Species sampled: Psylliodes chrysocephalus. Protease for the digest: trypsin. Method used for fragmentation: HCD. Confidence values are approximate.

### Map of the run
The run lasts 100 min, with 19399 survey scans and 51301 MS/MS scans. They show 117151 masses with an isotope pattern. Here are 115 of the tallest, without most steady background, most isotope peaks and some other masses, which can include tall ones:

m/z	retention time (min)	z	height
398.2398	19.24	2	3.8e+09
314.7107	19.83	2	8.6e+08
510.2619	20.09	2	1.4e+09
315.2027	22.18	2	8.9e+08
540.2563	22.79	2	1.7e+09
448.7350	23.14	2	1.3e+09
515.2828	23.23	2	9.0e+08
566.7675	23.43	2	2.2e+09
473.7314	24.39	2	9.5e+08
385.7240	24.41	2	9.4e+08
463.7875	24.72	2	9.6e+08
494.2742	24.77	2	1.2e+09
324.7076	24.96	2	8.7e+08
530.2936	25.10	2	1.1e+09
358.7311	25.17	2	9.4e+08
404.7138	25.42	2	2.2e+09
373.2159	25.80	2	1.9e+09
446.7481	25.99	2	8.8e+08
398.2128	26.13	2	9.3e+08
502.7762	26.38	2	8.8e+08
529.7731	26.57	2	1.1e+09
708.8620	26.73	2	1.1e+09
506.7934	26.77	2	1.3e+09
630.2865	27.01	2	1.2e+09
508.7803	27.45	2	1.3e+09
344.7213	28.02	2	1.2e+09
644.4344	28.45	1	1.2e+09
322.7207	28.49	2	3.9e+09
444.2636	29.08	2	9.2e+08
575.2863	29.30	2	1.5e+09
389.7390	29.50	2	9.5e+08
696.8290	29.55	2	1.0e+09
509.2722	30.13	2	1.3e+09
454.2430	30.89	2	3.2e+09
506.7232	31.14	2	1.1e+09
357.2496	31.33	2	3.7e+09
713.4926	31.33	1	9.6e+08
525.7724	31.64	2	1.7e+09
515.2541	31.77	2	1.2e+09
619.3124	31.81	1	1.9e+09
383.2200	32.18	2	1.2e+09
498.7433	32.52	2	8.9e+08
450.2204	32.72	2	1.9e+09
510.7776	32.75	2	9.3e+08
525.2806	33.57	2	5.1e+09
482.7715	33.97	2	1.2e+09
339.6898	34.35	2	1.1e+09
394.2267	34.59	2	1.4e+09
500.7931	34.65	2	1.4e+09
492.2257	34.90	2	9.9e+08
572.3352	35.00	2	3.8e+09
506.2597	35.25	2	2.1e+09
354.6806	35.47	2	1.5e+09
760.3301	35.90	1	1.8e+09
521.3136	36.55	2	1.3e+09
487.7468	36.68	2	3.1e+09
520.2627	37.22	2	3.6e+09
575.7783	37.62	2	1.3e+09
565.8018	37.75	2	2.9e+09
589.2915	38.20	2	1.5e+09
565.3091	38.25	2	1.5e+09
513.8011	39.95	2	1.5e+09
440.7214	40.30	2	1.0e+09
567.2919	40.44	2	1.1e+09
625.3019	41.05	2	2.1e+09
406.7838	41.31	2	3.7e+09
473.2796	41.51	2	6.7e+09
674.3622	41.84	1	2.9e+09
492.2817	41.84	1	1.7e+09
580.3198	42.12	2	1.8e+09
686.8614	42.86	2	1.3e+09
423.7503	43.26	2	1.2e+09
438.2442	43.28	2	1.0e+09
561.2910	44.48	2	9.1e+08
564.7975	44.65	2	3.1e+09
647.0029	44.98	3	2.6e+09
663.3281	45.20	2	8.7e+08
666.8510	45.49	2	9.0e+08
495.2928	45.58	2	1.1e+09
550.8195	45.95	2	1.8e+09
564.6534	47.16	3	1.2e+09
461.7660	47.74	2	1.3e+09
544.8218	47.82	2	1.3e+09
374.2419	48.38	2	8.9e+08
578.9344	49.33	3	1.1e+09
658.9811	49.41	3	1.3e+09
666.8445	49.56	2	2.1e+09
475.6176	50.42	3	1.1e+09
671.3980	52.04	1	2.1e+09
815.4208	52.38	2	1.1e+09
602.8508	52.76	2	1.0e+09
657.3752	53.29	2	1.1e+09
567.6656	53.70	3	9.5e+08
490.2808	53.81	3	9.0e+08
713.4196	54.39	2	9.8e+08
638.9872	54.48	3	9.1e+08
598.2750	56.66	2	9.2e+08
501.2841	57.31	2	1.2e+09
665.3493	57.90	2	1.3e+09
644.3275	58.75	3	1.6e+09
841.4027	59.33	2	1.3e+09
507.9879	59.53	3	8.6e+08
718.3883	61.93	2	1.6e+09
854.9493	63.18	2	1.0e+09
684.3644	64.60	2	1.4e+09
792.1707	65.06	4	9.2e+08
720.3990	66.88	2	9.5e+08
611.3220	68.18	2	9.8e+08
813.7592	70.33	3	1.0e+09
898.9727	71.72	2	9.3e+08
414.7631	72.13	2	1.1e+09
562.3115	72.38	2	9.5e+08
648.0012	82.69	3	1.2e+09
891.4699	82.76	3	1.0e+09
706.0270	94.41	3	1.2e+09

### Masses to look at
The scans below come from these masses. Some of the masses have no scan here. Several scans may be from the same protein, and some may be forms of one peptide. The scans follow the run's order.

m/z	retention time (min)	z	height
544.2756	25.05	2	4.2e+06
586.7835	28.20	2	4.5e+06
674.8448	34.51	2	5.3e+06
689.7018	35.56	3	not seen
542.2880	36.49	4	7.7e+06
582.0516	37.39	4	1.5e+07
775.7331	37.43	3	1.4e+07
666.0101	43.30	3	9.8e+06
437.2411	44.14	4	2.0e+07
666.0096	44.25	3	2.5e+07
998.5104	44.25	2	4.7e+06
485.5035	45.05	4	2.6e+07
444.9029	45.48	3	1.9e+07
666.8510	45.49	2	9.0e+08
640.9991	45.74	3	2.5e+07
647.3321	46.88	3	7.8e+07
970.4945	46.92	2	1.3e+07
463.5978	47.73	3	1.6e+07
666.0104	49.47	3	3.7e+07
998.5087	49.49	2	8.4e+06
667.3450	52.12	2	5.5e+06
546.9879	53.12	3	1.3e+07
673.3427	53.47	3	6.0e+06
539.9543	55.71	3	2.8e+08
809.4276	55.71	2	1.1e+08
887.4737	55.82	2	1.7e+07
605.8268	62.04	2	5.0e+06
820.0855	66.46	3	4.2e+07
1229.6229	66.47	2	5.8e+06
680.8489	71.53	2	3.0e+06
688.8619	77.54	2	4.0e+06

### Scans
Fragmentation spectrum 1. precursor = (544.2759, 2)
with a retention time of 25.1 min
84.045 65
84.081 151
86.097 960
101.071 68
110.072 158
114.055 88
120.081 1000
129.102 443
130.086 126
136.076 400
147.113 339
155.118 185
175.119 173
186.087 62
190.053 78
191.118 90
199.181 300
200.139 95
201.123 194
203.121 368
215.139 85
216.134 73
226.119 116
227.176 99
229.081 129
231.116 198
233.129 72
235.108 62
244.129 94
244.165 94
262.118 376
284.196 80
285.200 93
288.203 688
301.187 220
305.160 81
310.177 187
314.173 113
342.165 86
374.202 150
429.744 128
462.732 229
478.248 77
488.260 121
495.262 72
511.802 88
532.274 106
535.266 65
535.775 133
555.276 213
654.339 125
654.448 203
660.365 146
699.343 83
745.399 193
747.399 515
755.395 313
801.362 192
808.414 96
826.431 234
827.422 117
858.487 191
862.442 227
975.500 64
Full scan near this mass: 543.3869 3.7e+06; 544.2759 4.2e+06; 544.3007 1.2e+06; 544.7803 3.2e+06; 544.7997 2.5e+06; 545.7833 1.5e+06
Peptide candidates:
- GGFATVSSAYK (near certain, 99%)
Protein: Myosin heavy chain, muscle (PSYICH_LOCUS1747, A0A9P0CBR1)
Fragment annotation:
  147.113 y1
  310.177 y2
  555.276 y5
  654.339 y6
  755.395 y7
  826.431 y8
  262.118 b3
  129.102 y1-H2O
  130.086 y1-NH3
  808.414 y8-H2O
  478.248 y9-H2O^2
  535.266 parent-H2O^2
  84.081 immonium K-NH3
  120.081 immonium F
  136.076 immonium Y

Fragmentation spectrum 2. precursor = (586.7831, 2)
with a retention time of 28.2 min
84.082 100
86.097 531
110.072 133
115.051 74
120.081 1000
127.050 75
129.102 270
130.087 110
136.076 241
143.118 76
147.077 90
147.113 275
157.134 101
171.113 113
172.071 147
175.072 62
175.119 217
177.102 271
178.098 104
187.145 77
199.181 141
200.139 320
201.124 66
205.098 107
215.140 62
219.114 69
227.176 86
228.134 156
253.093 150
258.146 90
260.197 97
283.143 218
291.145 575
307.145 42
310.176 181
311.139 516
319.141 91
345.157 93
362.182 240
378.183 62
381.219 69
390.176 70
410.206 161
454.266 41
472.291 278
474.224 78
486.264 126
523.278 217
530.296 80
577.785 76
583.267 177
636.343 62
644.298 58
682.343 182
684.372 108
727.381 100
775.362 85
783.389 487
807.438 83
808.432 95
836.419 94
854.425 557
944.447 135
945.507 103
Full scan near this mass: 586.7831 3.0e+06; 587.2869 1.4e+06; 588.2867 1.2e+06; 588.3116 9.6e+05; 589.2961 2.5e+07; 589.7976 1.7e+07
Peptide candidates:
- GGGFATVSS(fo)AYK (toss-up, 45%)
- GGGFATVS(fo)SAYK (toss-up, 45%)
Protein: Myosin heavy chain, muscle (PSYICH_LOCUS1747, A0A9P0CBR1)
Fragment annotation for the first candidate:
  147.113 y1
  310.176 y2
  381.219 y3
  583.267 y5
  682.343 y6
  783.389 y7
  854.425 y8
  115.051 b2
  172.071 b3
  319.141 b4
  390.176 b5
  129.102 y1-H2O
  130.087 y1-NH3
  836.419 y8-H2O
  291.145 a4
  362.182 a5
  577.785 parent-H2O^2
  84.082 immonium K-NH3
  120.081 immonium F
  136.076 immonium Y

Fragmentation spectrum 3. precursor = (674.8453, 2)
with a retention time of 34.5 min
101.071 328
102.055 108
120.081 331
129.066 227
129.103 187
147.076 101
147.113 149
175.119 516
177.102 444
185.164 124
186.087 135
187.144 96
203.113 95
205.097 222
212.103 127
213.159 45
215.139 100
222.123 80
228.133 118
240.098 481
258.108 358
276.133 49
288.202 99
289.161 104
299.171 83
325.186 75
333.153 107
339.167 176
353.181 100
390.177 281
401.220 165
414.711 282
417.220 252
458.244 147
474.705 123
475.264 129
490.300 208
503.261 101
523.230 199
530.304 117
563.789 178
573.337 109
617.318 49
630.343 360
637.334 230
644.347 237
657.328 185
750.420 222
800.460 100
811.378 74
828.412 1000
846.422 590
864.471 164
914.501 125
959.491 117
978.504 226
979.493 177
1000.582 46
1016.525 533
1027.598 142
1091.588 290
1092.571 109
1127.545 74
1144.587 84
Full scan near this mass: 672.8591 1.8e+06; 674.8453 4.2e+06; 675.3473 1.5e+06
Peptide candidates:
- EQLNNLM(ox)TTLR (near certain, 99%)
Protein: Myosin heavy chain, muscle (PSYICH_LOCUS1747, A0A9P0CBR1)
Fragment annotation:
  175.119 y1
  288.202 y2
  490.300 y4
  637.334 y5
  750.420 y6
  978.504 y8
  1091.588 y9
  258.108 b2
  573.337 y5-CH4SO
  800.460 y7-CH4SO
  914.501 y8-CH4SO
  240.098 b2-H2O
  353.181 b3-H2O
  102.055 a1
  101.071 immonium Q

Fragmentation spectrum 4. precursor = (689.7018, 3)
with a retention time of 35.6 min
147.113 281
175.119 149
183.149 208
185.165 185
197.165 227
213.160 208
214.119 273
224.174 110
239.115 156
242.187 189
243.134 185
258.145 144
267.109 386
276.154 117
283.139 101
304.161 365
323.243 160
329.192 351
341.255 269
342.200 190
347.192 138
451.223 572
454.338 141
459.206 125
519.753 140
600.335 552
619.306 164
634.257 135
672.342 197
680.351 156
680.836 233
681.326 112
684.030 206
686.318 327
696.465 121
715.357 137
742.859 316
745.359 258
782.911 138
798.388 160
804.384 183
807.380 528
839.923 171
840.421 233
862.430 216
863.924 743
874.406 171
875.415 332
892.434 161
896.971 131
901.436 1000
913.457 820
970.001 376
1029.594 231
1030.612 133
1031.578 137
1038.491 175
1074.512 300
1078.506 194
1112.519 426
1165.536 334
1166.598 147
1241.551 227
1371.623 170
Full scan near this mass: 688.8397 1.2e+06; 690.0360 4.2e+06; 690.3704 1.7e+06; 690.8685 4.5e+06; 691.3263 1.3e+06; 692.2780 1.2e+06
Peptide candidates:
- KLVIEIFADHPGQSGGAAEK (near certain, 99%)
Protein: Myosin heavy chain, muscle (PSYICH_LOCUS1747, A0A9P0CBR1)
Fragment annotation:
  147.113 y1
  276.154 y2
  347.192 y3
  619.306 y7
  804.384 y9
  901.436 y10
  451.223 y10^2
  1038.491 y11
  519.753 y11^2
  1371.623 y14
  686.318 y14^2
  742.859 y15^2
  807.380 y16^2
  863.924 y17^2
  913.457 y18^2
  970.001 y19^2
  242.187 b2
  341.255 b3
  454.338 b4
  696.465 b6
  1029.594 b9
  258.145 y2-H2O
  224.174 b2-H2O
  323.243 b3-H2O
  684.030 parent-NH3^3
  185.165 int. LV-CO
  213.160 int. LV
  243.134 int. IE
  283.139 int. PGQ
  342.200 int. VIE

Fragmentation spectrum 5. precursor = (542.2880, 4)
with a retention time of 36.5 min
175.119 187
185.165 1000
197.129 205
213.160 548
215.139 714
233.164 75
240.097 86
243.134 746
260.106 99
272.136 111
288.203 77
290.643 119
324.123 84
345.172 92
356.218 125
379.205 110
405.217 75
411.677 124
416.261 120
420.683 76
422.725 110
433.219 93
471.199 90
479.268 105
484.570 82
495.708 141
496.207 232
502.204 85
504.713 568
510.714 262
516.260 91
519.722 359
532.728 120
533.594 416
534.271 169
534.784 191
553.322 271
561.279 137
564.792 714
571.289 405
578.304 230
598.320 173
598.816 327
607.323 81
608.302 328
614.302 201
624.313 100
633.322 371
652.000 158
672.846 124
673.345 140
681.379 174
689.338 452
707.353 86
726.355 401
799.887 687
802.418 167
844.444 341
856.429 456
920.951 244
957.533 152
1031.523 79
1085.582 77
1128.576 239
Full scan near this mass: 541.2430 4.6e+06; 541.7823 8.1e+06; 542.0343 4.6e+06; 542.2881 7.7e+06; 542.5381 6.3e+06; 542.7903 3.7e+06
Peptide candidates:
- LVIEIFADHPGQSGGAAE(me)KGR (long shot, 20%)
- LVIEIFADHPGQSGGAAEK(me)GR (long shot, 15%)
- none of these (likely, 65%)
Protein: Myosin heavy chain, muscle (PSYICH_LOCUS1747, A0A9P0CBR1), if the peptide is right
Fragment annotation for the first candidate:
  175.119 y1
  1031.523 y11
  516.260 y11^2
  1128.576 y12
  564.792 y12^2
  633.322 y13^2
  726.355 y15^2
  484.570 y15^3
  799.887 y16^2
  533.594 y16^3
  856.429 y17^2
  571.289 y17^3
  920.951 y18^2
  614.302 y18^3
  652.000 y19^3
  213.160 b2
  624.313 y13-H2O^2
  185.165 a2
  215.139 int. IE-CO
  243.134 int. IE
  356.218 int. IEI
  471.199 int. FADH

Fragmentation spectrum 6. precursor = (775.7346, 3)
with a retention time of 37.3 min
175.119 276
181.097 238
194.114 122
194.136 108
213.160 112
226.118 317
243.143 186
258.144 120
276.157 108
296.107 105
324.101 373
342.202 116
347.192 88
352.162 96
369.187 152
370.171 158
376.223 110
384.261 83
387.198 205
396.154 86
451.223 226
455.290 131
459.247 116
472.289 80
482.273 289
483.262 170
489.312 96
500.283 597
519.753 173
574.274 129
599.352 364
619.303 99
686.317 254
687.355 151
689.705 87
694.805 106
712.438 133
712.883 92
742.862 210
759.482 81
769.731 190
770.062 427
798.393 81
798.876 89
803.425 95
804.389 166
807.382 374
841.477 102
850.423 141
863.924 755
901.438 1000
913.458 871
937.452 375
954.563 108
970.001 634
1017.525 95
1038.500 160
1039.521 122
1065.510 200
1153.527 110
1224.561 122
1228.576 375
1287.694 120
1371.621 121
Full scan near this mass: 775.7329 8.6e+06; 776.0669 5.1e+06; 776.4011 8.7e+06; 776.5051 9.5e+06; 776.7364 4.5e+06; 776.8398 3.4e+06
Against scan 4, this peptide measures about 258.10 Da heavier. Recurring here: scan 4's y11^2, y14, y14^2, y15^2, y16^2, y17^2, y18^2 and y19^2. Shifted by that mass: that scan's b2 to 500.283 (b5 here), b3 to 599.352 (b6 here), b4 to 712.438 (b7 here), b6 to 954.563 (b9 here), b9 to 1287.694 (b12 here).
Peptide candidates:
- GSNKLVIEIFADHPGQSGGAAEK (near certain, 99%)
Protein: Myosin heavy chain, muscle (PSYICH_LOCUS1747, A0A9P0CBR1)
Fragment annotation:
  276.157 y2
  347.192 y3
  619.303 y7
  804.389 y9
  901.438 y10
  451.223 y10^2
  1038.500 y11
  519.753 y11^2
  1153.527 y12
  1224.561 y13
  1371.621 y14
  686.317 y14^2
  742.862 y15^2
  807.382 y16^2
  863.924 y17^2
  913.458 y18^2
  970.001 y19^2
  689.705 y20^3
  387.198 b4
  500.283 b5
  599.352 b6
  712.438 b7
  841.477 b8
  954.563 b9
  1287.694 b12
  712.883 b13^2
  258.144 y2-H2O
  798.876 y16-NH3^2
  369.187 b4-H2O
  370.171 b4-NH3
  482.273 b5-H2O
  472.289 a5
  769.731 parent-H2O^3
  770.062 parent-NH3^3
  213.160 int. LV
  243.143 int. NK
  342.202 int. VIE
  455.290 int. LVIE
Probable co-eluting peptide: YC(cam)YQSYIDFHR/2 at m/z 776.34, with y1 175.119, b2 324.101, y3 459.247, y4 574.274, y5 687.355, y6 850.423, y7 937.452, y8 1065.510, y9 1228.576

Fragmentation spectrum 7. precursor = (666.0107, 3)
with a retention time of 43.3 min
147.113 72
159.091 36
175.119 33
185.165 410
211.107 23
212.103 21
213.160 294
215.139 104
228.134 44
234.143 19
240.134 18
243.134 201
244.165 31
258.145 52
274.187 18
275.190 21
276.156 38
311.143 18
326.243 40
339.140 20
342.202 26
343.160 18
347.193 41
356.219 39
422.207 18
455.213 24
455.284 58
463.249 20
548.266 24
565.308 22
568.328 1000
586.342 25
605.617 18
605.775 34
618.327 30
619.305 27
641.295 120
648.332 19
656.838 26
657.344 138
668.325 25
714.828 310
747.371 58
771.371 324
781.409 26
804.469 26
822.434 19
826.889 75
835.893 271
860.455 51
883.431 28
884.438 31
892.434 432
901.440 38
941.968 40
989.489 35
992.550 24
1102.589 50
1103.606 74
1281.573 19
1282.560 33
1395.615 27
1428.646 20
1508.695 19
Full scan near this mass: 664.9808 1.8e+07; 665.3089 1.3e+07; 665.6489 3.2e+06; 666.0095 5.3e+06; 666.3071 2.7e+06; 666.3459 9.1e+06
Relative to scan 4, this peptide measures about 71.07 Da lighter. The peaks in common include that scan's y1, y2, y3, y7 and y10.
Peptide candidates:
- LVIEIFADH(cam)PGQSGGAAEK (very likely, 90%)
Protein: Myosin heavy chain, muscle (PSYICH_LOCUS1747, A0A9P0CBR1)
Fragment annotation:
  147.113 y1
  276.156 y2
  347.193 y3
  619.305 y7
  901.440 y10
  548.266 y11^2
  605.775 y12^2
  1281.573 y13
  641.295 y13^2
  1428.646 y14
  714.828 y14^2
  771.371 y15^2
  835.893 y16^2
  892.434 y17^2
  941.968 y18^2
  213.160 b2
  326.243 b3
  455.284 b4
  258.145 y2-H2O
  883.431 y10-H2O
  826.889 y16-H2O^2
  185.165 a2
  215.139 int. IE-CO
  243.134 int. IE
  342.202 int. VIE
  356.219 int. IEI
  884.438 y10-H2O iso1

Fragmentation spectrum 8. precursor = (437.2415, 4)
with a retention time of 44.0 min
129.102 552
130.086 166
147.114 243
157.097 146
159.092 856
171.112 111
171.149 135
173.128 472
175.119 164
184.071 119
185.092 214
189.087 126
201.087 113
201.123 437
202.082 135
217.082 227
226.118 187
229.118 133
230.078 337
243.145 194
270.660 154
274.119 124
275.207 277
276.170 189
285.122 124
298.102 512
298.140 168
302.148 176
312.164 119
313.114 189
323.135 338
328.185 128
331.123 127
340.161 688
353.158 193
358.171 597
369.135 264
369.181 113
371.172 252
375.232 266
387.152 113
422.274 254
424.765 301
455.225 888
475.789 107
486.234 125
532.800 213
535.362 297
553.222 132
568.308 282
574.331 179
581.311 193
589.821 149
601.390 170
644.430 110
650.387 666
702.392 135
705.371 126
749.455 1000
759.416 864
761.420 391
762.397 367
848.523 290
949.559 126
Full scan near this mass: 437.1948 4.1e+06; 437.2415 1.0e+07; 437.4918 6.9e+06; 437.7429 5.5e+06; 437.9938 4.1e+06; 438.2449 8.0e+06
Peptide candidates:
- NKDPLNDTVVDLFKK (near certain, 99%)
Protein: Myosin heavy chain, muscle (PSYICH_LOCUS1747, A0A9P0CBR1)
Fragment annotation:
  147.114 y1
  275.207 y2
  422.274 y3
  535.362 y4
  650.387 y5
  749.455 y6
  375.232 y6^2
  848.523 y7
  424.765 y7^2
  532.800 y9^2
  589.821 y10^2
  243.145 b2
  358.171 b3
  455.225 b4
  568.308 b5
  129.102 y1-H2O
  130.086 y1-NH3
  581.311 y10-NH3^2
  226.118 b2-NH3
  340.161 b3-H2O
  173.128 int. TV-CO
  189.087 int. DT-CO
  201.123 int. TV
  202.082 int. ND-CO
  217.082 int. DT
  229.118 int. DL
  230.078 int. ND
  276.170 int. FK
  313.114 int. NDT-H2O
  328.185 int. VDL
  331.123 int. NDT

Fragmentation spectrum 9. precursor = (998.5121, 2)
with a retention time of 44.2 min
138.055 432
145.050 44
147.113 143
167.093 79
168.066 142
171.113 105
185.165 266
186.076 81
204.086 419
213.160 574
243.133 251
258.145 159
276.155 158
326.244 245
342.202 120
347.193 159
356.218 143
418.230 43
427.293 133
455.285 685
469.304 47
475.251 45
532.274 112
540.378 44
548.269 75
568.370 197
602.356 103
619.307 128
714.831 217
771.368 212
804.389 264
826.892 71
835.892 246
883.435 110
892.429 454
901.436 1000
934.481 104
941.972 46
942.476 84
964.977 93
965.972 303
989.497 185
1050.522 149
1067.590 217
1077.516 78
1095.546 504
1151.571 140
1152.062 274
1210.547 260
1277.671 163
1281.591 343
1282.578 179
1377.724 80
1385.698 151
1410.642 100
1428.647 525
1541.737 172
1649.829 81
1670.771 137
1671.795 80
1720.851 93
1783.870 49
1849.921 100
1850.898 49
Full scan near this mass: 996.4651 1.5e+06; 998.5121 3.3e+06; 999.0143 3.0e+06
The same neutral mass as scan 7, in a different charge state. Shared peaks include that scan's y11^2, y13, y14, y14^2, y15^2, y16^2, y17^2 and y18^2.
Peptide candidates:
- LVIEIFADH(cam)PGQSGGAAEK (likely, 75%)
- none of these (long shot, 25%)
Protein: Myosin heavy chain, muscle (PSYICH_LOCUS1747, A0A9P0CBR1), if the peptide is right
Fragment annotation:
  147.113 y1
  276.155 y2
  347.193 y3
  418.230 y4
  475.251 y5
  532.274 y6
  619.307 y7
  804.389 y9
  901.436 y10
  548.269 y11^2
  1210.547 y12
  1281.591 y13
  1428.647 y14
  714.831 y14^2
  1541.737 y15
  771.368 y15^2
  1670.771 y16
  835.892 y16^2
  1783.870 y17
  892.429 y17^2
  941.972 y18^2
  213.160 b2
  326.244 b3
  455.285 b4
  568.370 b5
  1377.724 b12
  1649.829 b16
  1720.851 b17
  1849.921 b18
  258.145 y2-H2O
  883.435 y10-H2O
  1077.516 y11-H2O
  1410.642 y14-H2O
  826.892 y16-H2O^2
  185.165 a2
  427.293 a4
  540.378 a5
  989.497 parent-H2O^2
  243.133 int. IE
  342.202 int. VIE
  356.218 int. IEI
  942.476 y18^2 iso1

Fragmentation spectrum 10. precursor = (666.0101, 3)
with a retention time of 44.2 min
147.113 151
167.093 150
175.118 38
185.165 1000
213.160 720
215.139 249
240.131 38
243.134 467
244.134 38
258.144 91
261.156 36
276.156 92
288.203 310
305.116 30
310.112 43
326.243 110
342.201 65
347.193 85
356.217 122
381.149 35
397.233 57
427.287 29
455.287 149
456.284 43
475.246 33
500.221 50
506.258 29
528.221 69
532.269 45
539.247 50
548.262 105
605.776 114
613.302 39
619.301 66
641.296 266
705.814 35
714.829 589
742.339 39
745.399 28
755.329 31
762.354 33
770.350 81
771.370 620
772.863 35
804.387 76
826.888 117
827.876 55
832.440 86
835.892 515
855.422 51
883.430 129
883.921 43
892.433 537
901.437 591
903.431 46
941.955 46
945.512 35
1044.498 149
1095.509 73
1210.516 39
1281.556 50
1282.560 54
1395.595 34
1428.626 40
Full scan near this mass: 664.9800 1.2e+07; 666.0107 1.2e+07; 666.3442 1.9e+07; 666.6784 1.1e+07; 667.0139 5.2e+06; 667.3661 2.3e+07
Same precursor as scan 7. The peaks in common include that scan's y10, y11^2, y12^2, y13^2, y14^2, y15^2, y16^2 and y17^2.
Peptide candidates:
- LVIEIFADH(cam)PGQSGGAAEK (very likely, 90%)
Protein: Myosin heavy chain, muscle (PSYICH_LOCUS1747, A0A9P0CBR1)
Fragment annotation:
  147.113 y1
  276.156 y2
  347.193 y3
  475.246 y5
  532.269 y6
  619.301 y7
  804.387 y9
  901.437 y10
  1095.509 y11
  548.262 y11^2
  605.776 y12^2
  641.296 y13^2
  714.829 y14^2
  771.370 y15^2
  835.892 y16^2
  892.433 y17^2
  213.160 b2
  326.243 b3
  455.287 b4
  258.144 y2-H2O
  883.430 y10-H2O
  826.888 y16-H2O^2
  883.921 y17-NH3^2
  185.165 a2
  215.139 int. IE-CO
  243.134 int. IE
  310.112 int. DH(cam)
  342.201 int. VIE
  356.217 int. IEI
  381.149 int. ADH(cam)
  528.221 int. FADH(cam)

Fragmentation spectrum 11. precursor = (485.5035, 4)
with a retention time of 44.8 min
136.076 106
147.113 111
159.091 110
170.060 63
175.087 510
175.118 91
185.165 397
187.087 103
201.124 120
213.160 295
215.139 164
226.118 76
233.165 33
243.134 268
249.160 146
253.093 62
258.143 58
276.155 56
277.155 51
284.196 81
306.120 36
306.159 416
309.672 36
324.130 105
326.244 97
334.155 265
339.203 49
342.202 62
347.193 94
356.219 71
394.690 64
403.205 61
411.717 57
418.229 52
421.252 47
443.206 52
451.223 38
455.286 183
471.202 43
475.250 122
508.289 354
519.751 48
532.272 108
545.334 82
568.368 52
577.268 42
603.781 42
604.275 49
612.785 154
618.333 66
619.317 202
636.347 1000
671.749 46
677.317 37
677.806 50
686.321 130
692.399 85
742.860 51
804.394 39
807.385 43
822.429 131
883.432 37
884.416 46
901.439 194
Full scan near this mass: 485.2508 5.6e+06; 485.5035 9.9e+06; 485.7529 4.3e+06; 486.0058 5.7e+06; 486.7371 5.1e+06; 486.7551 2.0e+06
Compared with scan 10, this peptide measures about 57.02 Da lighter. Recurring here: that scan's b3, b4, y1, y2, y3, y5, y6 and y10. Shifted by that mass, divided by the ion's charge: that scan's y11^2 to 519.751, y12^2 to 577.268, y13^2 to 612.785, y14^2 to 686.321, y15^2 to 742.860.
Peptide candidates:
- LVIEIFADHPGQSGGAAEK (near certain, 99%)
Protein: Myosin heavy chain, muscle (PSYICH_LOCUS1747, A0A9P0CBR1)
Fragment annotation:
  147.113 y1
  276.155 y2
  347.193 y3
  418.229 y4
  475.250 y5
  532.272 y6
  901.439 y10
  451.223 y10^2
  519.751 y11^2
  577.268 y12^2
  612.785 y13^2
  686.321 y14^2
  742.860 y15^2
  807.385 y16^2
  213.160 b2
  326.244 b3
  455.286 b4
  568.368 b5
  258.143 y2-H2O
  883.432 y10-H2O
  884.416 y10-NH3
  603.781 y13-H2O^2
  604.275 y13-NH3^2
  677.317 y14-H2O^2
  677.806 y14-NH3^2
  185.165 a2
  324.130 int. ADH
  342.202 int. VIE
  356.219 int. IEI
  471.202 int. FADH

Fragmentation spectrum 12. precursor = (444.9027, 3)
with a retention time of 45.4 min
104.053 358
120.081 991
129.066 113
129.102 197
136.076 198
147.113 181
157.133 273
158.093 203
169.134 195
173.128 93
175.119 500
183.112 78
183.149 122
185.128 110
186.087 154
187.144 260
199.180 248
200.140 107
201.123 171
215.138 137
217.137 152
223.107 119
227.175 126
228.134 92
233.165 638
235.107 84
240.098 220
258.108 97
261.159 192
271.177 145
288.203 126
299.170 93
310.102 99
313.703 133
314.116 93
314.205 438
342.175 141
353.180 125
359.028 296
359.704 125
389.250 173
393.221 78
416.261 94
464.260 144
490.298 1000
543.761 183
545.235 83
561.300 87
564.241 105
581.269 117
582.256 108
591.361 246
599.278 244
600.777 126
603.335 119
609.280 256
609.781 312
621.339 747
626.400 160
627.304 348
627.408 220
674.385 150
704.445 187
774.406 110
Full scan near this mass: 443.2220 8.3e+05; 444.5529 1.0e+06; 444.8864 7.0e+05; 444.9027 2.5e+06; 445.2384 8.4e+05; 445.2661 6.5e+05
Relative to scan 3, this peptide measures about 15.99 Da lighter. Recurring here: scan 3's b2, y1, y2 and y4. Moved by the same mass: that scan's y5 to 621.339.
Peptide candidates:
- EQLNNLMTTLR (near certain, 99%)
Protein: Myosin heavy chain, muscle (PSYICH_LOCUS1747, A0A9P0CBR1)
Fragment annotation:
  175.119 y1
  288.203 y2
  389.250 y3
  490.298 y4
  621.339 y5
  258.108 b2
  599.278 b5
  158.093 y1-NH3
  271.177 y2-NH3
  240.098 b2-H2O
  353.180 b3-H2O
  581.269 b5-H2O
  582.256 b5-NH3
  342.175 int. LNN
  104.053 immonium M

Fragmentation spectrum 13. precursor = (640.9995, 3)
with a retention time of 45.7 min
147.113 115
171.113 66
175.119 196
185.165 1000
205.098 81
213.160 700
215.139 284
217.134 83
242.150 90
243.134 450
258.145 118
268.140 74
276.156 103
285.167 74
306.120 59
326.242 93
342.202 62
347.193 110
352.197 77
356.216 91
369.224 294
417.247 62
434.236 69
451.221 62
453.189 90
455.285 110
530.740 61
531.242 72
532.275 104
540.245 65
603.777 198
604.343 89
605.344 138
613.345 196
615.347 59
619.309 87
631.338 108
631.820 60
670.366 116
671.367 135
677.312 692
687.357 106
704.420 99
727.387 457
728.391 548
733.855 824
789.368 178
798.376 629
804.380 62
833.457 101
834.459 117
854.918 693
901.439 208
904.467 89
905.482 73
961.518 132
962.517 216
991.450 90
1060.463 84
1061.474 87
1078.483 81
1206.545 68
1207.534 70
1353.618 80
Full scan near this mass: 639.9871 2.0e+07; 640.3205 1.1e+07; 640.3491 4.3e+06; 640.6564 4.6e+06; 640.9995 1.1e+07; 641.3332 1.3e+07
Relative to scan 11, the neutral mass is about 18.01 Da lighter. Recurring here: scan 11's b3, b4, y1, y2, y3, y6, y10 and y10^2. Moved by the same mass, divided by the ion's charge: that scan's y13^2 to 603.777, y14^2 to 677.312, y15^2 to 733.855, y16^2 to 798.376.
Peptide candidates:
- LVIEIFAD(-h2o)HPGQSGGAAEK (very likely, 85%)
- none of these (long shot, 15%)
Protein: Myosin heavy chain, muscle (PSYICH_LOCUS1747, A0A9P0CBR1)
Fragment annotation:
  147.113 y1
  276.156 y2
  347.193 y3
  532.275 y6
  619.309 y7
  804.380 y9
  901.439 y10
  451.221 y10^2
  1206.545 y13
  603.777 y13^2
  1353.618 y14
  677.312 y14^2
  733.855 y15^2
  798.376 y16^2
  854.918 y17^2
  213.160 b2
  326.242 b3
  455.285 b4
  258.145 y2-H2O
  789.368 y16-H2O^2
  185.165 a2
  215.139 int. IE-CO
  243.134 int. IE
  306.120 int. AD(-h2o)H
  342.202 int. VIE
  356.216 int. IEI
  453.189 int. FAD(-h2o)H

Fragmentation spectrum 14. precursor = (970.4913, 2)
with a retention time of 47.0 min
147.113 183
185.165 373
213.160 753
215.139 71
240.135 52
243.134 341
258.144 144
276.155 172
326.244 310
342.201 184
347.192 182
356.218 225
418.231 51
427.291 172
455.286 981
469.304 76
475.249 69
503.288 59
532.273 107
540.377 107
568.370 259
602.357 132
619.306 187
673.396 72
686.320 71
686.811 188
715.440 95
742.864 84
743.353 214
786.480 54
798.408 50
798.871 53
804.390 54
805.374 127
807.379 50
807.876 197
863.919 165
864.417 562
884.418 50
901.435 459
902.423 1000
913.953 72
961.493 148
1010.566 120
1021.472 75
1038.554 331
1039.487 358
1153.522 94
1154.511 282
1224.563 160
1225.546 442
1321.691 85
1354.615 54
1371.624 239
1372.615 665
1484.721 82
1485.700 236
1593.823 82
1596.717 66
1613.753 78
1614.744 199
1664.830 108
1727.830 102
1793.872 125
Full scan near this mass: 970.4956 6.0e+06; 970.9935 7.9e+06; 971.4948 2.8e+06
Compared with scan 11, the neutral mass is about 0.98 Da heavier. Recurring here: that scan's b4, b5, y1, y2, y3, y4, y5 and y6. Moved by the same mass, divided by the ion's charge: scan 11's y10 to 902.423, y14^2 to 686.811, y15^2 to 743.353, y16^2 to 807.876.
Peptide candidates:
- LVIEIFADHPGQ(deam)SGGAAEK (very likely, 95%)
Protein: Myosin heavy chain, muscle (PSYICH_LOCUS1747, A0A9P0CBR1)
Fragment annotation:
  147.113 y1
  276.155 y2
  347.192 y3
  418.231 y4
  475.249 y5
  532.273 y6
  619.306 y7
  805.374 y9
  902.423 y10
  1039.487 y11
  1154.511 y12
  1225.546 y13
  1372.615 y14
  686.811 y14^2
  1485.700 y15
  743.353 y15^2
  1614.744 y16
  807.876 y16^2
  1727.830 y17
  864.417 y17^2
  913.953 y18^2
  213.160 b2
  326.244 b3
  455.286 b4
  568.370 b5
  715.440 b6
  786.480 b7
  1038.554 b9
  1321.691 b12
  1664.830 b17
  1793.872 b18
  258.144 y2-H2O
  884.418 y10-H2O
  1021.472 y11-H2O
  1354.615 y14-H2O
  1596.717 y16-H2O
  798.871 y16-H2O^2
  185.165 a2
  427.291 a4
  540.377 a5
  1010.566 a9
  961.493 parent-H2O^2
  215.139 int. IE-CO
  243.134 int. IE
  342.201 int. VIE
  356.218 int. IEI
  503.288 int. IEIF

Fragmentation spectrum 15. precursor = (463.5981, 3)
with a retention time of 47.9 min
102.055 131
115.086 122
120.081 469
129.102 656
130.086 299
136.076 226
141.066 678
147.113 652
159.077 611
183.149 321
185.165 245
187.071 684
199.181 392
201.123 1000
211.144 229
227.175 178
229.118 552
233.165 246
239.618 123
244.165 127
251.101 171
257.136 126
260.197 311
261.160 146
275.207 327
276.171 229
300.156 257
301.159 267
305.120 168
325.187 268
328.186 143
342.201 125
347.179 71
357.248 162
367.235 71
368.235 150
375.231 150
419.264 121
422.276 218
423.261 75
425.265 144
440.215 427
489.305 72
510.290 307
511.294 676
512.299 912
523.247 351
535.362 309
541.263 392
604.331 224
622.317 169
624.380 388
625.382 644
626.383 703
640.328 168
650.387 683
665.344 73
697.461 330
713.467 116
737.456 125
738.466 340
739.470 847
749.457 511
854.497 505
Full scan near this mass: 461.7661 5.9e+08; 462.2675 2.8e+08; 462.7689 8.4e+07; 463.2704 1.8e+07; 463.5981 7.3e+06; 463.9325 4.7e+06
Compared with scan 8, this peptide measures about 357.16 Da lighter. The peaks in common include scan 8's y1, y2, y3, y4, y5, y6 and y6^2. Shifted by that mass: scan 8's b5 to 211.144 (b2 here).
Peptide candidates:
- PLNDTVVDLFKK (near certain, 99%)
Protein: Myosin heavy chain, muscle (PSYICH_LOCUS1747, A0A9P0CBR1)
Fragment annotation:
  147.113 y1
  275.207 y2
  422.276 y3
  535.362 y4
  650.387 y5
  749.457 y6
  375.231 y6^2
  211.144 b2
  325.187 b3
  440.215 b4
  541.263 b5
  640.328 b6
  129.102 y1-H2O
  130.086 y1-NH3
  523.247 b5-H2O
  622.317 b6-H2O
  183.149 a2
  328.186 int. VDL
  120.081 immonium F

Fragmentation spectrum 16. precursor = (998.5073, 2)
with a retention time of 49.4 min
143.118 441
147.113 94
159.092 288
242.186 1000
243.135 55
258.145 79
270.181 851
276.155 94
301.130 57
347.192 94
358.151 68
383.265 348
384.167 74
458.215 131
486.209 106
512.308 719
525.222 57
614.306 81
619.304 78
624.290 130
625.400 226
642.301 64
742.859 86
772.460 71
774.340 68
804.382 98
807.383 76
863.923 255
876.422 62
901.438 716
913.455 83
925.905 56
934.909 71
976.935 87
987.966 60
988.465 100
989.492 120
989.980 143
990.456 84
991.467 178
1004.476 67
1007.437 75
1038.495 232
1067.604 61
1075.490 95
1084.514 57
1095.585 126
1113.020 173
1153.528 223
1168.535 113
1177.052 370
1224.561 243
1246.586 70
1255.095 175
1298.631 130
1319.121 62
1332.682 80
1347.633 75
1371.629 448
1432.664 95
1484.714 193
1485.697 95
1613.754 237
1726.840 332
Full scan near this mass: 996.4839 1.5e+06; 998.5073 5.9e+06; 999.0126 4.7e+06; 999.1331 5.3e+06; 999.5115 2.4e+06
Same neutral mass as scan 10, at another charge, but 5 min later. A modification may sit on another residue here, which would move the fragments between the two sites. Recurring here: that scan's y1, y2, y3, y7, y9 and y10.
Peptide candidates:
- (cam)-LVIEIFADHPGQSGGAAEK (very likely, 90%)
Protein: Myosin heavy chain, muscle (PSYICH_LOCUS1747, A0A9P0CBR1)
Fragment annotation:
  147.113 y1
  276.155 y2
  347.192 y3
  619.304 y7
  804.382 y9
  901.438 y10
  1038.495 y11
  1153.528 y12
  1224.561 y13
  1371.629 y14
  1484.714 y15
  742.859 y15^2
  1613.754 y16
  807.383 y16^2
  1726.840 y17
  863.923 y17^2
  913.455 y18^2
  270.181 b2
  383.265 b3
  512.308 b4
  772.460 b6
  1095.585 b9
  258.145 y2-H2O
  143.118 a1
  242.186 a2
  243.135 int. IE

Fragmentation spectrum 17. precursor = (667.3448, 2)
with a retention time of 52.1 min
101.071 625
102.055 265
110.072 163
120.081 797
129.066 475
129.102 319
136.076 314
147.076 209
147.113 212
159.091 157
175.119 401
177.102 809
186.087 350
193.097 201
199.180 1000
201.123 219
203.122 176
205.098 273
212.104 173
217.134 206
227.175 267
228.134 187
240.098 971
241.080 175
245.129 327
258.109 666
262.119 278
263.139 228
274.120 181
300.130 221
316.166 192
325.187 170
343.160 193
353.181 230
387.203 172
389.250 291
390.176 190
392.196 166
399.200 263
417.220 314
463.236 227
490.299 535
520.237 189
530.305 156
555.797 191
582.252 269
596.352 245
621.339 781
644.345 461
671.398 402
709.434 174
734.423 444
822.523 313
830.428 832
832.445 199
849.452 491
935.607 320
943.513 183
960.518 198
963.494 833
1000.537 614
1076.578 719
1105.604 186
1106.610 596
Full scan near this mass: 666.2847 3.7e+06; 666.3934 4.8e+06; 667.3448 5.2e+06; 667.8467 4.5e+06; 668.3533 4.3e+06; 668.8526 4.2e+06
Relative to scan 12, the neutral mass is about 0.99 Da heavier. The peaks in common include that scan's b2, y1, y3, y4 and y5.
Peptide candidates:
- EQLNN(deam)LMTTLR (near certain, 99%)
Protein: Myosin heavy chain, muscle (PSYICH_LOCUS1747, A0A9P0CBR1)
Fragment annotation:
  175.119 y1
  389.250 y3
  490.299 y4
  621.339 y5
  734.423 y6
  849.452 y7
  963.494 y8
  1076.578 y9
  258.109 b2
  240.098 b2-H2O
  241.080 b2-NH3
  353.181 b3-H2O
  582.252 b5-H2O
  102.055 a1
  343.160 int. LNN(deam)
  101.071 immonium Q

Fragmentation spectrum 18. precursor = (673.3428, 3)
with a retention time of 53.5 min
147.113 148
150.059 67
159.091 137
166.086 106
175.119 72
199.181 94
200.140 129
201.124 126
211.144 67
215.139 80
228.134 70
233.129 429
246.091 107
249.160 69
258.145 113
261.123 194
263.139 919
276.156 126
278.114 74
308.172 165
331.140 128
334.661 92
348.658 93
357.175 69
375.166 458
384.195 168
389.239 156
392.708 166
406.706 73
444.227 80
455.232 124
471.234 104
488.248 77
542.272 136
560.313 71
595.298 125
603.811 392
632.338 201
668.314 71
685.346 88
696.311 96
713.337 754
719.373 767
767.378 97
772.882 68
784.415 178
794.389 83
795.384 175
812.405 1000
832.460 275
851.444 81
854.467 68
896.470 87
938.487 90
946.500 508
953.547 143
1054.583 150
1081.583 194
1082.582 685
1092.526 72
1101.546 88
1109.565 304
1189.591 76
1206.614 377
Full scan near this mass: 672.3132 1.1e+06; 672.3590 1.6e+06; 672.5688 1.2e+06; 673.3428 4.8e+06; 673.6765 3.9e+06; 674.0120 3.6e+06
Peptide candidates:
- LGHYAGNVPYNISGWLEK (near certain, 99%)
Protein: Myosin heavy chain, muscle (PSYICH_LOCUS1747, A0A9P0CBR1)
Fragment annotation:
  147.113 y1
  276.156 y2
  389.239 y3
  632.338 y5
  719.373 y6
  832.460 y7
  946.500 y8
  1109.565 y9
  1206.614 y10
  603.811 y10^2
  308.172 b3
  471.234 b4
  542.272 b5
  713.337 b7
  357.175 b7^2
  812.405 b8
  406.706 b8^2
  455.232 b9^2
  258.145 y2-H2O
  1189.591 y10-NH3
  595.298 y10-NH3^2
  696.311 b7-NH3
  348.658 b7-NH3^2
  794.389 b8-H2O
  795.384 b8-NH3
  685.346 a7
  784.415 a8
  200.140 int. NI-CO
  201.124 int. IS
  228.134 int. NI
  233.129 int. PY-CO
  261.123 int. PY
  278.114 int. YN
  331.140 int. SGW
  375.166 int. PYN
  444.227 int. ISGW
  488.248 int. PYNI
  159.091 immonium W

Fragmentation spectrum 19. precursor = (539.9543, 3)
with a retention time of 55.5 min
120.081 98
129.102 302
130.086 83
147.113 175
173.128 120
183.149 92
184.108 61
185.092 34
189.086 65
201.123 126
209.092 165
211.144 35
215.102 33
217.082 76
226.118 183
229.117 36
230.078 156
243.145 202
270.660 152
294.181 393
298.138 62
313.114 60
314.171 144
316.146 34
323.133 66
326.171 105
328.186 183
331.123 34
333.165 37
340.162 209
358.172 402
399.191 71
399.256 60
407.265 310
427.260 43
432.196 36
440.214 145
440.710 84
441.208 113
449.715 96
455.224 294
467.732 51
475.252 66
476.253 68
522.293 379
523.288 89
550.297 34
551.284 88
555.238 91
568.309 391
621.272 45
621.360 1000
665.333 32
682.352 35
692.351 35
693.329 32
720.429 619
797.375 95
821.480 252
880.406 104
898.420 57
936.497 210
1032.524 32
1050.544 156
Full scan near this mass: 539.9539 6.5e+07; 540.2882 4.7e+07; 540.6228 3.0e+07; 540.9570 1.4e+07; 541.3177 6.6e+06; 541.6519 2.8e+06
Against scan 8, the neutral mass is about 128.10 Da lighter. The peaks in common include that scan's b2, b3, b4, b5 and y1. Shifted by that mass: that scan's y3 to 294.181 (y2 here), y4 to 407.265 (y3 here), y5 to 522.293 (y4 here), y6 to 621.360 (y5 here), y7 to 720.429 (y6 here).
Peptide candidates:
- NKDPLNDTVVDLFK (near certain, 99%)
Protein: Myosin heavy chain, muscle (PSYICH_LOCUS1747, A0A9P0CBR1)
Fragment annotation:
  147.113 y1
  294.181 y2
  407.265 y3
  522.293 y4
  621.360 y5
  720.429 y6
  821.480 y7
  936.497 y8
  1050.544 y9
  243.145 b2
  358.172 b3
  455.224 b4
  568.309 b5
  682.352 b6
  797.375 b7
  399.191 b7^2
  898.420 b8
  449.715 b8^2
  129.102 y1-H2O
  130.086 y1-NH3
  1032.524 y9-H2O
  226.118 b2-NH3
  340.162 b3-H2O
  550.297 b5-H2O
  551.284 b5-NH3
  333.165 b6-NH3^2
  880.406 b8-H2O
  440.710 b8-H2O^2
  441.208 b8-NH3^2
  173.128 int. TV-CO
  183.149 int. PL-CO
  189.086 int. DT-CO
  201.123 int. TV
  211.144 int. PL
  215.102 int. VD
  217.082 int. DT
  229.117 int. DL
  230.078 int. ND
  313.114 int. NDT-H2O
  314.171 int. VVD
  326.171 int. DPL
  328.186 int. VDL
  331.123 int. NDT
  440.214 int. DPLN
  475.252 int. VDLF
  120.081 immonium F

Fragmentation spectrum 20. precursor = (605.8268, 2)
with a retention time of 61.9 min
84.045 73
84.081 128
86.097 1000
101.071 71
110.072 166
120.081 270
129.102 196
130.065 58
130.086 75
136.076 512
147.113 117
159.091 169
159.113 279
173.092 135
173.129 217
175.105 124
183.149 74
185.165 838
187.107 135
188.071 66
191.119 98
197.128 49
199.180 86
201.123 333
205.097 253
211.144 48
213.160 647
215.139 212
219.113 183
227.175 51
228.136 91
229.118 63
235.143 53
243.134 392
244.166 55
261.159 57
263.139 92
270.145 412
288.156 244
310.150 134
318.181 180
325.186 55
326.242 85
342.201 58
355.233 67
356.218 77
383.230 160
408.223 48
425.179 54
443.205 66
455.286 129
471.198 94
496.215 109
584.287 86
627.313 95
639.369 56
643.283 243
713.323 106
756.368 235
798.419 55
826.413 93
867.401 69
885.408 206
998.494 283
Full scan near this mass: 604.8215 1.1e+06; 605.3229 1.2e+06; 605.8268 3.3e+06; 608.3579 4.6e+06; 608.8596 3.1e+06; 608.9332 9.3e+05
Compared with scan 11, this peptide measures about 728.35 Da lighter. The peaks in common include that scan's b2, b3 and b4. Moved by the same mass, divided by the ion's charge: scan 11's y10 to 173.092 (y2 here), y16^2 to 443.205 (y8^2 here).
Peptide candidates:
- LVIEIFADHPG (near certain, 99%)
Protein: Myosin heavy chain, muscle (PSYICH_LOCUS1747, A0A9P0CBR1)
Fragment annotation:
  173.092 y2
  310.150 y3
  425.179 y4
  496.215 y5
  643.283 y6
  756.368 y7
  885.408 y8
  443.205 y8^2
  998.494 y9
  213.160 b2
  326.242 b3
  455.286 b4
  867.401 y8-H2O
  185.165 a2
  191.119 int. FA-CO
  215.139 int. IE-CO
  219.113 int. FA
  243.134 int. IE
  261.159 int. IF
  342.201 int. VIE
  356.218 int. IEI
  471.198 int. FADH
  84.045 immonium E-H2O
  86.097 immonium L/I
  110.072 immonium H
  120.081 immonium F

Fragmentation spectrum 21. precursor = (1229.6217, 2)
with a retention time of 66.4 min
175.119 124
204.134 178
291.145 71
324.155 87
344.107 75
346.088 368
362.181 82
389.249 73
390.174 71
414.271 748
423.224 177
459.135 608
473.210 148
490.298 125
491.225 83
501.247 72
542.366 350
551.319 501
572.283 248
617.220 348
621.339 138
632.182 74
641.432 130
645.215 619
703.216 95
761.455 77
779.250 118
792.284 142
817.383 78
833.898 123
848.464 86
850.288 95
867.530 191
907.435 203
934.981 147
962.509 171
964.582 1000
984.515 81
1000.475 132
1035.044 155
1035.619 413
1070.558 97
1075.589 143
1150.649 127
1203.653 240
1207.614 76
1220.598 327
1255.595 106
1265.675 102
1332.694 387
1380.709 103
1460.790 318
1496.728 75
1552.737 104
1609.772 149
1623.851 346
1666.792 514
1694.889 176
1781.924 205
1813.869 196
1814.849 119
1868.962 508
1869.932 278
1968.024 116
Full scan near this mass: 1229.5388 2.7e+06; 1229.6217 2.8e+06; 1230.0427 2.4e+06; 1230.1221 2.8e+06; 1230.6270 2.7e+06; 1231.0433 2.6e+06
Against scan 12, this peptide measures about 1125.54 Da heavier. Recurring here: scan 12's y1, y3, y4 and y5.
Peptide candidates:
- GGGFATVSSAYKEQLNNLMTTLR (near certain, 99%)
Protein: Myosin heavy chain, muscle (PSYICH_LOCUS1747, A0A9P0CBR1)
Fragment annotation:
  175.119 y1
  389.249 y3
  490.298 y4
  621.339 y5
  848.464 y7
  962.509 y8
  1075.589 y9
  1203.653 y10
  1332.694 y11
  1460.790 y12
  1623.851 y13
  1694.889 y14
  1781.924 y15
  1868.962 y16
  934.981 y16^2
  1968.024 y17
  984.515 y17^2
  1035.044 y18^2
  1070.558 y19^2
  390.174 b5
  491.225 b6
  1255.595 b13
  1496.728 b15
  473.210 b6-H2O
  572.283 b7-H2O
  817.383 b10-H2O
  362.181 a5

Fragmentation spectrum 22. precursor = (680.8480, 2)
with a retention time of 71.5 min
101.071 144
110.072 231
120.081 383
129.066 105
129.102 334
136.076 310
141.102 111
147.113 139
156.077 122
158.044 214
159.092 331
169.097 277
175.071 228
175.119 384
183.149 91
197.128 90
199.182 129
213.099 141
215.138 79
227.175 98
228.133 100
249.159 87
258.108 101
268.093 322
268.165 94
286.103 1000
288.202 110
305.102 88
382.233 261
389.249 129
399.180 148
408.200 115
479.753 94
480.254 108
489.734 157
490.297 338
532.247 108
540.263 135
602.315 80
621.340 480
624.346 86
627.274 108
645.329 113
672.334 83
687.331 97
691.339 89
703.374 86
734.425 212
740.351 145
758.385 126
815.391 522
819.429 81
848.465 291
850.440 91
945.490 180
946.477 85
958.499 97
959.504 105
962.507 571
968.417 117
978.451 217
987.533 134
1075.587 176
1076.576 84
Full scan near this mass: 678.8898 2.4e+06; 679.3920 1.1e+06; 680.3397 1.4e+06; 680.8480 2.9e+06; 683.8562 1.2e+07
Compared with scan 12, this peptide measures about 28.00 Da heavier. Shared peaks include that scan's y1, y2, y3, y4 and y5. Shifted by that mass: scan 12's b2 to 286.103, b5 to 627.274.
Peptide candidates:
- (fo)-EQLNNLMTTLR (very likely, 90%)
Protein: Myosin heavy chain, muscle (PSYICH_LOCUS1747, A0A9P0CBR1)
Fragment annotation:
  175.119 y1
  288.202 y2
  389.249 y3
  490.297 y4
  621.340 y5
  734.425 y6
  848.465 y7
  962.507 y8
  1075.587 y9
  158.044 b1
  286.103 b2
  399.180 b3
  627.274 b5
  740.351 b6
  945.490 y8-NH3
  268.093 b2-H2O
  258.108 a2
  672.334 parent-NH3^2
  197.128 int. TL-H2O
  215.138 int. TL
  228.133 int. LN
  101.071 immonium Q

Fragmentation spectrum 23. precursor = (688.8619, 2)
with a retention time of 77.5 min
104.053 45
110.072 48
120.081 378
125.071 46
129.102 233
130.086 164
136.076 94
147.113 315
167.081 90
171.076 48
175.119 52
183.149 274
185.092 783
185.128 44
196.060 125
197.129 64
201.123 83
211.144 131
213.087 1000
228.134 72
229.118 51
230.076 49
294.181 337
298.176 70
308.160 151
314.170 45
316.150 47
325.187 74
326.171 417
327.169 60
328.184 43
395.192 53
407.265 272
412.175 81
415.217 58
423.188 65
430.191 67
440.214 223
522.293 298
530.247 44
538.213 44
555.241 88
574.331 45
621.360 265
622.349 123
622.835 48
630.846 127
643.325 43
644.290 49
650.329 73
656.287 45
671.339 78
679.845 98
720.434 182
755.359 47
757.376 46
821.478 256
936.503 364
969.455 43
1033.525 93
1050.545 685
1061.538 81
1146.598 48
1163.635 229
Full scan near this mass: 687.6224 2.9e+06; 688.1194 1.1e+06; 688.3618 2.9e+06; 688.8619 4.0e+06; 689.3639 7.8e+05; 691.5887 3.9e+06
Peptide candidates:
- DPLNDTVVDLFK at M+1 (near certain, 99%)
Protein: Myosin heavy chain, muscle (PSYICH_LOCUS1747, A0A9P0CBR1)
Fragment annotation:
  147.113 y1
  294.181 y2
  407.265 y3
  522.293 y4
  621.360 y5
  720.434 y6
  821.478 y7
  936.503 y8
  1050.545 y9
  1163.635 y10
  630.846 y11^2
  213.087 b2
  326.171 b3
  440.214 b4
  555.241 b5
  656.287 b6
  755.359 b7
  969.455 b9
  129.102 y1-H2O
  130.086 y1-NH3
  1033.525 y9-NH3
  1146.598 y10-NH3
  308.160 b3-H2O
  423.188 b4-NH3
  538.213 b5-NH3
  185.092 a2
  298.176 a3
  679.845 parent-NH3^2
  183.149 int. PL-CO
  201.123 int. TV
  211.144 int. PL
  228.134 int. LN
  229.118 int. DL
  230.076 int. ND
  314.170 int. VVD
  316.150 int. DTV
  325.187 int. PLN
  328.184 int. VDL
  415.217 int. DTVV
  430.191 int. NDTV
  120.081 immonium F

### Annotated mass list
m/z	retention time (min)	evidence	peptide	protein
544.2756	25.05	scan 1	GGFATVSSAYK	Myosin heavy chain, muscle (A0A9P0CBR1)
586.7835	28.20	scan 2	GGGFATVSS(fo)AYK (site uncertain)	Myosin heavy chain, muscle (A0A9P0CBR1)
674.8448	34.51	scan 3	EQLNNLM(ox)TTLR	Myosin heavy chain, muscle (A0A9P0CBR1)
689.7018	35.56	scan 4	KLVIEIFADHPGQSGGAAEK	Myosin heavy chain, muscle (A0A9P0CBR1)
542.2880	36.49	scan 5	LVIEIFADHPGQSGGAAE(me)KGR (only a guess)	Myosin heavy chain, muscle (A0A9P0CBR1), if the peptide is right
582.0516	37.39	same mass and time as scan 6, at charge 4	GSNKLVIEIFADHPGQSGGAAEK	Myosin heavy chain, muscle (A0A9P0CBR1)
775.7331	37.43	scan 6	GSNKLVIEIFADHPGQSGGAAEK	Myosin heavy chain, muscle (A0A9P0CBR1)
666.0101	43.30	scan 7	LVIEIFADH(cam)PGQSGGAAEK	Myosin heavy chain, muscle (A0A9P0CBR1)
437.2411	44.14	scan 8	NKDPLNDTVVDLFKK	Myosin heavy chain, muscle (A0A9P0CBR1)
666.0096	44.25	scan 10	LVIEIFADH(cam)PGQSGGAAEK	Myosin heavy chain, muscle (A0A9P0CBR1)
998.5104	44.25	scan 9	LVIEIFADH(cam)PGQSGGAAEK (uncertain)	Myosin heavy chain, muscle (A0A9P0CBR1), if the peptide is right
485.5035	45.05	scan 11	LVIEIFADHPGQSGGAAEK	Myosin heavy chain, muscle (A0A9P0CBR1)
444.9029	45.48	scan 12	EQLNNLMTTLR	Myosin heavy chain, muscle (A0A9P0CBR1)
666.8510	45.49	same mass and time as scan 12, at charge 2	EQLNNLMTTLR	Myosin heavy chain, muscle (A0A9P0CBR1)
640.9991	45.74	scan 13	LVIEIFAD(-h2o)HPGQSGGAAEK	Myosin heavy chain, muscle (A0A9P0CBR1)
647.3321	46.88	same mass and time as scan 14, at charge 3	LVIEIFADHPGQ(deam)SGGAAEK	Myosin heavy chain, muscle (A0A9P0CBR1)
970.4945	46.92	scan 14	LVIEIFADHPGQ(deam)SGGAAEK	Myosin heavy chain, muscle (A0A9P0CBR1)
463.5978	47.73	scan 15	PLNDTVVDLFKK	Myosin heavy chain, muscle (A0A9P0CBR1)
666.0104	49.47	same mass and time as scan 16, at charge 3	(cam)-LVIEIFADHPGQSGGAAEK	Myosin heavy chain, muscle (A0A9P0CBR1)
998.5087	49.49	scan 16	(cam)-LVIEIFADHPGQSGGAAEK	Myosin heavy chain, muscle (A0A9P0CBR1)
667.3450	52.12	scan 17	EQLNN(deam)LMTTLR	Myosin heavy chain, muscle (A0A9P0CBR1)
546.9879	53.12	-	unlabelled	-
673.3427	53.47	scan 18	LGHYAGNVPYNISGWLEK	Myosin heavy chain, muscle (A0A9P0CBR1)
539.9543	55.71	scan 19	NKDPLNDTVVDLFK	Myosin heavy chain, muscle (A0A9P0CBR1)
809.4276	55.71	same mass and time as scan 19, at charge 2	NKDPLNDTVVDLFK	Myosin heavy chain, muscle (A0A9P0CBR1)
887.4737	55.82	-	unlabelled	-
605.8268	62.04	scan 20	LVIEIFADHPG	Myosin heavy chain, muscle (A0A9P0CBR1)
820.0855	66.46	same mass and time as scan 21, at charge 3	GGGFATVSSAYKEQLNNLMTTLR	Myosin heavy chain, muscle (A0A9P0CBR1)
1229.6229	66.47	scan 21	GGGFATVSSAYKEQLNNLMTTLR	Myosin heavy chain, muscle (A0A9P0CBR1)
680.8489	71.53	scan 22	(fo)-EQLNNLMTTLR	Myosin heavy chain, muscle (A0A9P0CBR1)
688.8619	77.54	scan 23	DPLNDTVVDLFK at M+1	Myosin heavy chain, muscle (A0A9P0CBR1)

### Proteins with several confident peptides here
- Scans 1, 2, 3, 4, 6, 7, 8, 10, 11, 12, 13, 14, 15, 16, 17, 18, 19, 20, 21, 22 and 23: 13 peptides of Myosin heavy chain, muscle (PSYICH_LOCUS1747, A0A9P0CBR1). These scans cover residues 579-634 and 640-662 of its 1962 residues. Scans 5 and 9 may belong here too.